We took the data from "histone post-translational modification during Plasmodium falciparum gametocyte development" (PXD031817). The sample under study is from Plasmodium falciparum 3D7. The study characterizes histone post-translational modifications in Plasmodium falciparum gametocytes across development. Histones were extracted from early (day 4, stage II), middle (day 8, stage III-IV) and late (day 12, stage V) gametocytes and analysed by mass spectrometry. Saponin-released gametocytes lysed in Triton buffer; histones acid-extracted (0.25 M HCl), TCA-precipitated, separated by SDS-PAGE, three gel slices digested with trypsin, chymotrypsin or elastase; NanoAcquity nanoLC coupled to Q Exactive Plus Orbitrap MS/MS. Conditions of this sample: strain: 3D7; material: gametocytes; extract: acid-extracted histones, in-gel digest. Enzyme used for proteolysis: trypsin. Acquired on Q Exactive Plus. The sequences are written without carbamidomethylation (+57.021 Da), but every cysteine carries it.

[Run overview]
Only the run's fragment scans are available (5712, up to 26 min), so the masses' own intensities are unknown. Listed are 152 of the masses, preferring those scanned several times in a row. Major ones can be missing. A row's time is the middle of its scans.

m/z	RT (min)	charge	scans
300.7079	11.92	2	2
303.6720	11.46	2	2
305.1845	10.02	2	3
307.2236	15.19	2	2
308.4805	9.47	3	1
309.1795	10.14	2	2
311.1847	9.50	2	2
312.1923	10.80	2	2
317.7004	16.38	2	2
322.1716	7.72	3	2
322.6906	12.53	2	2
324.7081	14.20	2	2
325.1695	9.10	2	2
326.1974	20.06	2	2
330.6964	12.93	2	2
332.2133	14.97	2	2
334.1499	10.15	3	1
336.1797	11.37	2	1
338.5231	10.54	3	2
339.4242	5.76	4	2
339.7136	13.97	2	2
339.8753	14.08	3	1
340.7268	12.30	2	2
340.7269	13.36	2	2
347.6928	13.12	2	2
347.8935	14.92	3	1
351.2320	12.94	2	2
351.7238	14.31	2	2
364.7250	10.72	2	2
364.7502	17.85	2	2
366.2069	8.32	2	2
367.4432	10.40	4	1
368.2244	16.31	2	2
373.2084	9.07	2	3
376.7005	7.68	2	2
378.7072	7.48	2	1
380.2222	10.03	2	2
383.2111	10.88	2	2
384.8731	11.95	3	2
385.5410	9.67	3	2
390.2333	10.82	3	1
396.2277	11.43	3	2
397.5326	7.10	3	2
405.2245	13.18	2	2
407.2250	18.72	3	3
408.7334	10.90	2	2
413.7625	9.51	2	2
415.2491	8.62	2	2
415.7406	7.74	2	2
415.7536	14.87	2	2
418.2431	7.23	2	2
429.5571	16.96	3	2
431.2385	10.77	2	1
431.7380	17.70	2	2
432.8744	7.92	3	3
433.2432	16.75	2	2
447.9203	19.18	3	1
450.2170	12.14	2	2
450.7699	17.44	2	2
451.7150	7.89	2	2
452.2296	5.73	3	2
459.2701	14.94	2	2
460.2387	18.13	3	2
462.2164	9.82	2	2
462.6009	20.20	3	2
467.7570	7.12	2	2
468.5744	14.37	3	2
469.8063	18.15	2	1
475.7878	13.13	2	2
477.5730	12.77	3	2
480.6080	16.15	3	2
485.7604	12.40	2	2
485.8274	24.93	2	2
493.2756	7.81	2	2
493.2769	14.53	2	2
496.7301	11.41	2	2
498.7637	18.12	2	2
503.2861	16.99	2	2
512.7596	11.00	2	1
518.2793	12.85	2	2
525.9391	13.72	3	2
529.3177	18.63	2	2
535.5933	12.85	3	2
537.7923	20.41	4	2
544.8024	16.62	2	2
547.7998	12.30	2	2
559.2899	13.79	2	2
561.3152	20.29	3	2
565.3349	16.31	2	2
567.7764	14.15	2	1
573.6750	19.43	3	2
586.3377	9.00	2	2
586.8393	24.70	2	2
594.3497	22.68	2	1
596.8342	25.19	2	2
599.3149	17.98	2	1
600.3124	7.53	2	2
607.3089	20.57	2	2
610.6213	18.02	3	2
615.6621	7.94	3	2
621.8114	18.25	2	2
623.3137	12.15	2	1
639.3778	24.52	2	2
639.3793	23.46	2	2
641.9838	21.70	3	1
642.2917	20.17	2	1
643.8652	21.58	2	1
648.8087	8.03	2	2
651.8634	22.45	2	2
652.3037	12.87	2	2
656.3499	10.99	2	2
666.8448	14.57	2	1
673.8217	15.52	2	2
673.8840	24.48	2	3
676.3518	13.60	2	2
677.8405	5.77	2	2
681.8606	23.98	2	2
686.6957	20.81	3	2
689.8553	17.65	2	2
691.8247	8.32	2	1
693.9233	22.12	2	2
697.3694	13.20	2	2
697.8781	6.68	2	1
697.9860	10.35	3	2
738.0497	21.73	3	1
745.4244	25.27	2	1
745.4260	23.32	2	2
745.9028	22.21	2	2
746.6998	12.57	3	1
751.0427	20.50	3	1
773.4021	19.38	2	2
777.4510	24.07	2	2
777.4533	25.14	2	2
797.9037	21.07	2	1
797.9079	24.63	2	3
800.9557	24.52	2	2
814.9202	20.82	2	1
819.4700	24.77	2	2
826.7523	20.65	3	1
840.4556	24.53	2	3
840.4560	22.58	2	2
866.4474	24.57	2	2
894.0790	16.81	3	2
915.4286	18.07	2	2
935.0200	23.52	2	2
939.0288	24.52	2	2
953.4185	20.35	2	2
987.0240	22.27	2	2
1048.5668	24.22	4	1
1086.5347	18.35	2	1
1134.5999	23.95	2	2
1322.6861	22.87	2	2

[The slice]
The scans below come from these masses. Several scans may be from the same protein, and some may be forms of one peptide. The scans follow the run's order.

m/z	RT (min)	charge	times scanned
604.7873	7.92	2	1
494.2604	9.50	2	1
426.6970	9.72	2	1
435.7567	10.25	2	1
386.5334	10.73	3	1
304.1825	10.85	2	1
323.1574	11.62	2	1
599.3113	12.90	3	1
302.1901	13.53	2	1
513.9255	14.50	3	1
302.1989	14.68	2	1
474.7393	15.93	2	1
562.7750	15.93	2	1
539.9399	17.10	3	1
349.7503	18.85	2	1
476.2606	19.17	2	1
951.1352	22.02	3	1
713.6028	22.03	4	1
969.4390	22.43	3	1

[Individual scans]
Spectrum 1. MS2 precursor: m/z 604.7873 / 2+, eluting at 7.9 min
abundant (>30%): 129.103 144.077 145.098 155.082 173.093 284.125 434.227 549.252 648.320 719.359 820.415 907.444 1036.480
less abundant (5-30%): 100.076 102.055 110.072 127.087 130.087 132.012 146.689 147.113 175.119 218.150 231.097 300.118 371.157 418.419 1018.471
Fragment annotation:
y1 +K 147.11
y2 +A 218.15
y4 +SE 434.23
y5 +D 549.25
y6 +V 648.32
y7 +A 719.36
y8 +T 820.42
y9 +S 907.44
y10 +E 1036.48
b2 +AT 173.09
y1-18 129.10
y1-17 130.09
y10-18 1018.47
b2-18 155.08
b3-18 284.13
b4-18 371.16
a2 145.10
int TE 231.10
immonium E 102.06
Interpretation: ATESTAVDSEAK [confident]
Protein: RNA-binding protein, putative (PF3D7_1330800, Q8IE18)

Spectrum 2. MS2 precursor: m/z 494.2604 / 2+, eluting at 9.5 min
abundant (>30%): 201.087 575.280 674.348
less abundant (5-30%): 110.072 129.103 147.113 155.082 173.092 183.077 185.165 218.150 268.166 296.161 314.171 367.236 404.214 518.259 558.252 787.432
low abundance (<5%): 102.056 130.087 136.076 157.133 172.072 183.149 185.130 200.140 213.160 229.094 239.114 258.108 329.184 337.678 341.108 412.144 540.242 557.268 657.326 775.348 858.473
Fragment annotation:
y1 +K 147.11
y2 +A 218.15
y4 +GE 404.21
y5 +N 518.26
y6 +G 575.28
y7 +V 674.35
y7^2+ 337.68
y8 +L 787.43
y9 +A 858.47
b2 +EA 201.09
b3 +L 314.17
y1-18 129.10
y1-17 130.09
y2-18 200.14
y3-18 329.18
y6-18 557.27
y6-17 558.25
y7-17 657.33
b2-18 183.08
b3-18 296.16
a1 102.06
a2 173.09
int AL-28 157.13
int GN 172.07
int AL 185.13
int LV-28 185.17
int LV 213.16
int GNG 229.09
int GEA 258.11
Interpretation: EALVGNGEAK [confident]
Protein: Nucleosome assembly protein (PF3D7_1203700, Q8I608)

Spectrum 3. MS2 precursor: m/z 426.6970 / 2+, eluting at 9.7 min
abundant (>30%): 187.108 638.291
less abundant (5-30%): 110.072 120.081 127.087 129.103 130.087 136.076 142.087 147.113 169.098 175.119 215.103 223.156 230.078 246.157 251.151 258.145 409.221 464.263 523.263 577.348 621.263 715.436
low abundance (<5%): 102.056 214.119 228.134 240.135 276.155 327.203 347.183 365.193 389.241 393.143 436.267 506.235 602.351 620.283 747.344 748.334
Fragment annotation:
y1 +R 175.12
y2 +A 246.16
y3 +Y 409.22
y4 +N 523.26
y5 +D 638.29
b2 +DV 215.10
y4-17 506.24
y5-18 620.28
y5-17 621.26
a2 187.11
int DN 230.08
int DNY 393.14
immonium Y 136.08
Interpretation: DVDNYAR [confident]
Protein: Membrane associated histidine-rich protein 1 (PF3D7_1370300, C0H5L9)
Likely also present: HLNVLEK, 2+, precursor 426.75. Ions: y1 147.11, b2 251.15, y2 276.16, b3 365.19, y3 389.24, b4 464.26, b5 577.35, y5 602.35, y6 715.44

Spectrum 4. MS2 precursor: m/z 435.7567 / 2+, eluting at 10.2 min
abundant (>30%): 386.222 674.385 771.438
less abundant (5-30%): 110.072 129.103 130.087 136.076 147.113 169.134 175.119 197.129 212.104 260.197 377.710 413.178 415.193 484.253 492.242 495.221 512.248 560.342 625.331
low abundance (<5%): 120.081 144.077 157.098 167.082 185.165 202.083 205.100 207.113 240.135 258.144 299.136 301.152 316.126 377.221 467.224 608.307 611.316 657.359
Fragment annotation:
y1 +K 147.11
y2 +I 260.20
y5 +SNV 560.34
y6 +N 674.39
y7 +P 771.44
y7^2+ 386.22
b2 +VP 197.13
b5 +NSN 512.25
b6 +V 611.32
y1-18 129.10
y1-17 130.09
y6-17 657.36
y7-18^2+ 377.22
y7-17^2+ 377.71
b5-17 495.22
a2 169.13
a5 484.25
int NS 202.08
int PN 212.10
int PNS 299.14
int SNV 301.15
int NSN 316.13
int PNSN 413.18
int NSNV 415.19
int PNSNVI 625.33
Interpretation: VPNSNVIK [confident]
Protein: Nucleosome assembly protein (PF3D7_1203700, Q8I608)

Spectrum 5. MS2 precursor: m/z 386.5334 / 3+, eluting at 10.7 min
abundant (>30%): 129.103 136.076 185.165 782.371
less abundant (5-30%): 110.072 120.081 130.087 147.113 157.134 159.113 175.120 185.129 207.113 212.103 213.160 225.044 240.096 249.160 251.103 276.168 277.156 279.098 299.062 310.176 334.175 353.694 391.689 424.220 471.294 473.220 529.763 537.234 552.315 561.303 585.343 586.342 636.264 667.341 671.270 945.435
Fragment annotation:
y1 +K 147.11
y2 +Y 310.18
y3 +N 424.22
y4 +K 552.32
y5 +D 667.34
y5^2+ 334.18
y6 +D 782.37
y6^2+ 391.69
y7 +Y 945.44
y7^2+ 473.22
y8^2+ +L 529.76
b2 +VL 213.16
y1-18 129.10
y1-17 130.09
a2 185.17
int LY-28 249.16
int YD-28 251.10
int LY 277.16
int YD 279.10
immonium Y 136.08
Interpretation: VLYDDKNYK [confident]
Protein: Dpy-19-like C-mannosyltransferase, putative (PF3D7_0806200, C0H4S1)

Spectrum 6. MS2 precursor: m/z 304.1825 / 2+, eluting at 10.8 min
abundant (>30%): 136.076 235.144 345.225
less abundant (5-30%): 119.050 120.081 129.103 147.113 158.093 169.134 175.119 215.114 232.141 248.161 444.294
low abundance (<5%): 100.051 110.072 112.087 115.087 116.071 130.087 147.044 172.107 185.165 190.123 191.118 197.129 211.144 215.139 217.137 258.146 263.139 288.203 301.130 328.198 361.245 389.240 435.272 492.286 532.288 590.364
Fragment annotation: -
Interpretation: unknown

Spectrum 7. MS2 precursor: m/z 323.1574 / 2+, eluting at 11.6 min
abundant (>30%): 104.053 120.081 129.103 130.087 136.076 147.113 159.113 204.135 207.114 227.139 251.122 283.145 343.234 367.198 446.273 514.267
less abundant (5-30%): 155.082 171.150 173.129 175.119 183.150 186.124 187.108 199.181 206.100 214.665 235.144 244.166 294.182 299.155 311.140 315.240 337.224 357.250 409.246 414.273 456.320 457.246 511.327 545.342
Fragment annotation: -
Interpretation: no confident match

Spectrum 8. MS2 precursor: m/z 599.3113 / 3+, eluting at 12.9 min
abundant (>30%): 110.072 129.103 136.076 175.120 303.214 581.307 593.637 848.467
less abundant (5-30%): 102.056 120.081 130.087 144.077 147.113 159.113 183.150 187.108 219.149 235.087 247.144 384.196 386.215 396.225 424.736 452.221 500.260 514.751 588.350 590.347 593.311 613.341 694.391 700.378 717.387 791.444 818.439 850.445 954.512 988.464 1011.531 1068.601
Fragment annotation:
y1 +R 175.12
y2 +K 303.21
y4 +YD 581.31
y5 +I 694.39
y6 +P 791.44
y6^2+ 396.23
y7 +G 848.47
y7^2+ 424.74
y8 +Y 1011.53
b6-18^2+ 384.20
b8-17 988.46
parent-18^3+ 593.31
parent-17^3+ 593.64
immonium H 110.07
immonium Y 136.08
Interpretation: QKYHDLYGPIYDKR [confident]
Protein: Nucleosome assembly protein (PF3D7_1203700, Q8I608)
Likely also present: KLNNILNPNR, 2+, precursor 598.35. Ions: y3 386.22, y4 500.26, y5 613.34, y8 954.51

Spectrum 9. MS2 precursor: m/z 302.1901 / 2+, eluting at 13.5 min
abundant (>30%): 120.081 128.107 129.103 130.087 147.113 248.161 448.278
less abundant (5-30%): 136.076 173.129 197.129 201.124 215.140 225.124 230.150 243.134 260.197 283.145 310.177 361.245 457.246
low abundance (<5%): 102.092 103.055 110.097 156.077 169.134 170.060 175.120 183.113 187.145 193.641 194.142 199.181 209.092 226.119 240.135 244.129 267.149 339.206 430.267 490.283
Fragment annotation: -
Interpretation: not identified

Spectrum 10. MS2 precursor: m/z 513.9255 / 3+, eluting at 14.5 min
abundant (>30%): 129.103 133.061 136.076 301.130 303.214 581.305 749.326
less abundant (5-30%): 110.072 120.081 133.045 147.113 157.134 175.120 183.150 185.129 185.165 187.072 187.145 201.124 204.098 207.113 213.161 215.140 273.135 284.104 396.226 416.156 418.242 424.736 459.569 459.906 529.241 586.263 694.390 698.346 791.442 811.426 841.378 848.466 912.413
Compared with scan 8, this peptide measures about 256.16 Da lighter. Shared peaks include scan 8's y1, y2, y4, y5, y6, y6^2+, y7 and y7^2+.
Fragment annotation:
y1 +R 175.12
y2 +K 303.21
y3 +D 418.24
y4 +Y 581.31
y5 +I 694.39
y6 +P 791.44
y6^2+ 396.23
y7 +G 848.47
y7^2+ 424.74
y11^3+ 459.57
b2 +YH 301.13
b3 +D 416.16
b4 +L 529.24
b6 +YG 749.33
a2 273.14
immonium H 110.07
immonium Y 136.08
y11^3+ isotope 459.91
Interpretation: YHDLYGPIYDKR [confident]
Protein: Nucleosome assembly protein (PF3D7_1203700, Q8I608)

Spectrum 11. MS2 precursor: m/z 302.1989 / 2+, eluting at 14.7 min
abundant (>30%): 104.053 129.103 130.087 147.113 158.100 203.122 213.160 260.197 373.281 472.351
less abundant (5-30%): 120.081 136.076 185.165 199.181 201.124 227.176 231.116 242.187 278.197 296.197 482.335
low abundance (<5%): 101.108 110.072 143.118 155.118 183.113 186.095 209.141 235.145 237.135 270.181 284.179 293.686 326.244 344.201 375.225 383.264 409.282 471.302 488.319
Fragment annotation: -
Interpretation: no reliable match

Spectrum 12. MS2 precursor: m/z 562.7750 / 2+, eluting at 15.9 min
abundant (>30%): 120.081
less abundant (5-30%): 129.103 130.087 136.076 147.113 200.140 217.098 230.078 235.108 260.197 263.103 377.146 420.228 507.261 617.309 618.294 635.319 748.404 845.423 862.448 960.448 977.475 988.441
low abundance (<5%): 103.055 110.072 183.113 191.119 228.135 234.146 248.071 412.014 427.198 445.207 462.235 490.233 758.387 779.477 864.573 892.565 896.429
Fragment annotation:
y1 +K 147.11
y2 +I 260.20
y3 +C 420.23
y4 +S 507.26
y5 +Q 635.32
y6 +L 748.40
y7 +N 862.45
y8 +D 977.48
b2 +FD 263.10
b3 +N 377.15
b4 +L 490.23
b5 +Q 618.29
y1-18 129.10
y1-17 130.09
y5-18 617.31
y7-17 845.42
y8-17 960.45
a2 235.11
a4 462.24
int NL-28 200.14
int NL 228.14
int DN 230.08
int SC 248.07
immonium F 120.08
Interpretation: FDNLQSCIK [confident]
Protein: RNA-binding protein, putative (PF3D7_1330800, Q8IE18)

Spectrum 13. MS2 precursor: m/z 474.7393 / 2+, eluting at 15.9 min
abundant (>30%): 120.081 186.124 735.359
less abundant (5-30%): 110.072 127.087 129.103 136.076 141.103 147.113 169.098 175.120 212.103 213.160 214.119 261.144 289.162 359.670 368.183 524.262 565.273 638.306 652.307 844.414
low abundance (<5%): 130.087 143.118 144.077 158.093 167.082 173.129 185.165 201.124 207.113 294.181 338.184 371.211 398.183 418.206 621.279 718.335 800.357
Fragment annotation:
y1 +R 175.12
y2 +Y 338.18
y3 +W 524.26
y4 +N 638.31
y5 +P 735.36
y5^2+ 368.18
b2 +NV 214.12
y1-17 158.09
y4-17 621.28
y5-17 718.34
y5-17^2+ 359.67
a2 186.12
int PN 212.10
int PNW 398.18
immonium Y 136.08
Interpretation: NVPNWYR [confident]
Protein: GTP-binding nuclear protein Ran (P38545)

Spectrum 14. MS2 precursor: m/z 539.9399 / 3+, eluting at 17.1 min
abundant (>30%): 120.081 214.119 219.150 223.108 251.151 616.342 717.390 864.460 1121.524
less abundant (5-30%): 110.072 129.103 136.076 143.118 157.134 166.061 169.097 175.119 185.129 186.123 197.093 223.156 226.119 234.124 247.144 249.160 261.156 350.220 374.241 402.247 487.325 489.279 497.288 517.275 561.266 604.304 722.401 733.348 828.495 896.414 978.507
Fragment annotation:
y1 +R 175.12
y3 +NL 402.25
y4 +S 489.28
y5 +D 604.30
y6 +E 733.35
y7 +Y 896.41
y9 +PQ 1121.52
y9^2+ 561.27
b2 +FV 247.14
b4 +LH 497.29
b6 +PQ 722.40
a2 219.15
int LH-28 223.16
int PQ 226.12
int LH 251.15
int VLH 350.22
immonium H 110.07
immonium F 120.08
immonium Y 136.08
Interpretation: FVLHPQYEDSNLR [confident]
Protein: Dpy-19-like C-mannosyltransferase, putative (PF3D7_0806200, C0H4S1)

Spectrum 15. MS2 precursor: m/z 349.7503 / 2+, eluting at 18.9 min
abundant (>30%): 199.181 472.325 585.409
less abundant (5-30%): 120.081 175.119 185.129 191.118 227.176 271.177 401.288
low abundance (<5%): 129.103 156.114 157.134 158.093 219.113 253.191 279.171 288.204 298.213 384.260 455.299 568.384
Fragment annotation: -
Interpretation: none found

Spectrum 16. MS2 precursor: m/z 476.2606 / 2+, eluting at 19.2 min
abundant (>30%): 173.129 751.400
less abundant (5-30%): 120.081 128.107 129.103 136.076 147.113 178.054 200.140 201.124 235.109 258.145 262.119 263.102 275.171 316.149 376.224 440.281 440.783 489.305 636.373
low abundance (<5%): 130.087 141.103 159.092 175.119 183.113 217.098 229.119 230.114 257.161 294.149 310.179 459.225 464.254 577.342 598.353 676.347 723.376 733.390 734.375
Fragment annotation:
y1 +K 147.11
y2 +Q 275.17
y3 +T 376.22
y4 +L 489.31
y5 +F 636.37
y6 +D 751.40
b2 +SI 201.12
b3 +D 316.15
y1-18 129.10
y1-17 130.09
y2-18 257.16
y2-17 258.15
y5-17^2+ 310.18
y6-18 733.39
y6-17 734.38
b2-18 183.11
a2 173.13
int ID 229.12
int TQ 230.11
int DF-28 235.11
int DF 263.10
immonium F 120.08
Interpretation: SIDFLTQK [confident]
Protein: ATP synthase-associated protein, putative (PF3D7_0934300, Q8I2H5)

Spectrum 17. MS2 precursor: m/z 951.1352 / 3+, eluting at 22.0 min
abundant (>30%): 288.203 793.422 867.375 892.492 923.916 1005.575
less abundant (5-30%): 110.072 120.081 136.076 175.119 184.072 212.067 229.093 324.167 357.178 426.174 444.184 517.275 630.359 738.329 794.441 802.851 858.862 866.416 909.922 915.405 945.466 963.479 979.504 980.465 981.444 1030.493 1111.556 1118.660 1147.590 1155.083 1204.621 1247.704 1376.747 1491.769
Fragment annotation:
y1 +R 175.12
y2 +I 288.20
y4 +ND 517.28
y5 +L 630.36
y6 +Y 793.42
y7 +V 892.49
y8 +L 1005.58
y9 +I 1118.66
y10 +E 1247.70
y11 +E 1376.75
y12 +D 1491.77
y18^2+ 1111.56
y19^2+ +S 1155.08
y20^2+ +V 1204.62
b2 +NN 229.09
b4 +NT 444.18
b8 866.42
b9 +I 979.50
b13^2+ 738.33
b14^2+ +E 802.85
b15^2+ +E 867.38
b16^2+ +I 923.92
b17^2+ +L 980.47
b2-17 212.07
b4-18 426.17
b15-17^2+ 858.86
b16-17^2+ 915.41
parent-17^3+ 945.47
int VSH 324.17
immonium H 110.07
immonium Y 136.08
Interpretation: NNNTVSHVIEDHDEEILVYLNDIR [confident]
Protein: Nucleosome assembly protein (PF3D7_1203700, Q8I608)

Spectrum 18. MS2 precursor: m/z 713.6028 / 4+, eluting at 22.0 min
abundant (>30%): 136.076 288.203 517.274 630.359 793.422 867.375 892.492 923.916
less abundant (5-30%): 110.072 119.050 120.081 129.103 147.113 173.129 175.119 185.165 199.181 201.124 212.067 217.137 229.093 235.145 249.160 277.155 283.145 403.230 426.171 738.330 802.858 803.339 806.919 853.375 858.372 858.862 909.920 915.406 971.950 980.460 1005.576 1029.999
Same neutral mass as scan 17, in a different charge state and at about the same time. Shared peaks include that scan's b17^2+, y1, y2, y4, y5, y6, y7 and y8.
Fragment annotation:
y1 +R 175.12
y2 +I 288.20
y3 +D 403.23
y4 +N 517.27
y5 +L 630.36
y6 +Y 793.42
y7 +V 892.49
y8 +L 1005.58
b2 +NN 229.09
b13^2+ 738.33
b14^2+ +E 802.86
b15^2+ +E 867.38
b16^2+ +I 923.92
b17^2+ +L 980.46
b18^2+ +V 1030.00
b2-17 212.07
b4-18 426.17
b15-18^2+ 858.37
b15-17^2+ 858.86
b16-17^2+ 915.41
b17-17^2+ 971.95
int TV-28 173.13
int TV 201.12
int YL-28 249.16
int YL 277.16
immonium H 110.07
immonium Y 136.08
Interpretation: NNNTVSHVIEDHDEEILVYLNDIR [confident]
Protein: Nucleosome assembly protein (PF3D7_1203700, Q8I608)

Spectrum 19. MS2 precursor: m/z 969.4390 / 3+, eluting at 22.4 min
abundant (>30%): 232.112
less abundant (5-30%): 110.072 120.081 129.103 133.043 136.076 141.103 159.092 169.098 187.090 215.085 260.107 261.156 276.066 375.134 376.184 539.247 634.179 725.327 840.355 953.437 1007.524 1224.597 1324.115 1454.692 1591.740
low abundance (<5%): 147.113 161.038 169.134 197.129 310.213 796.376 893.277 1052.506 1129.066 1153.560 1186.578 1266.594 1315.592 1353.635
Fragment annotation:
y1 +K 147.11
y2 +N 261.16
y3 +D 376.18
y4 +Y 539.25
y5 +W 725.33
y6 +D 840.36
y7 +I 953.44
y8 +V 1052.51
y9 +T 1153.56
y10 +A 1224.60
y11 +E 1353.64
y12 +T 1454.69
y13 +H 1591.74
y13^2+ 796.38
y17^2+ 1007.52
y19^2+ +NE 1129.07
y20^2+ +D 1186.58
y21^2+ +C 1266.59
y22^2+ +D 1324.12
b2 +CV 260.11
b3 +D 375.13
b7 893.28
y1-18 129.10
a1 133.04
a2 232.11
int PV-28 169.13
int PV 197.13
int DC 276.07
int PVL 310.21
immonium H 110.07
immonium Y 136.08
immonium W 159.09
Interpretation: CVDCDNEPVLLHTEATVIDWYDNK [confident]
Protein: Nucleosome assembly protein (PF3D7_1203700, Q8I608)

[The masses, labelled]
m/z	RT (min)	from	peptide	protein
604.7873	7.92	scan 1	ATESTAVDSEAK	RNA-binding protein, putative (Q8IE18)
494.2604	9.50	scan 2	EALVGNGEAK	Nucleosome assembly protein (Q8I608)
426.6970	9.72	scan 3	DVDNYAR	Membrane associated histidine-rich protein 1 (C0H5L9)
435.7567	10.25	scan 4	VPNSNVIK	Nucleosome assembly protein (Q8I608)
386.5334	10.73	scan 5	VLYDDKNYK	Dpy-19-like C-mannosyltransferase, putative (C0H4S1)
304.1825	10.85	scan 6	no label	-
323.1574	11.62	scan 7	no label	-
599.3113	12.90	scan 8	QKYHDLYGPIYDKR	Nucleosome assembly protein (Q8I608)
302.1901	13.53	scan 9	no label	-
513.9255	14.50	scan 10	YHDLYGPIYDKR	Nucleosome assembly protein (Q8I608)
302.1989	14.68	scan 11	no label	-
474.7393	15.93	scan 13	NVPNWYR	GTP-binding nuclear protein Ran (P38545)
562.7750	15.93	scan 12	FDNLQSCIK	RNA-binding protein, putative (Q8IE18)
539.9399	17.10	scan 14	FVLHPQYEDSNLR	Dpy-19-like C-mannosyltransferase, putative (C0H4S1)
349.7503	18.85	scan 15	no label	-
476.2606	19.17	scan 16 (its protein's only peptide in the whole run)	SIDFLTQK	ATP synthase-associated protein, putative (Q8I2H5) (rests on one peptide)
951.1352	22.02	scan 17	NNNTVSHVIEDHDEEILVYLNDIR	Nucleosome assembly protein (Q8I608)
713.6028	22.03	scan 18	NNNTVSHVIEDHDEEILVYLNDIR	Nucleosome assembly protein (Q8I608)
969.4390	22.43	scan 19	CVDCDNEPVLLHTEATVIDWYDNK	Nucleosome assembly protein (Q8I608)

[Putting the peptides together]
- Scans 1 and 12: 2 peptides of RNA-binding protein, putative (PF3D7_1330800, Q8IE18). These scans cover residues 32-43 and 474-482 of its 596 residues.
- Scans 2, 4, 8, 10, 17, 18 and 19: 6 peptides of Nucleosome assembly protein (PF3D7_1203700, Q8I608). These scans cover residues 69-82, 84-93, 109-132, 171-194 and 234-241 of its 347 residues.
- Scans 5 and 14: 2 peptides of Dpy-19-like C-mannosyltransferase, putative (PF3D7_0806200, C0H4S1). These scans cover residues 640-652 and 726-734 of its 1018 residues.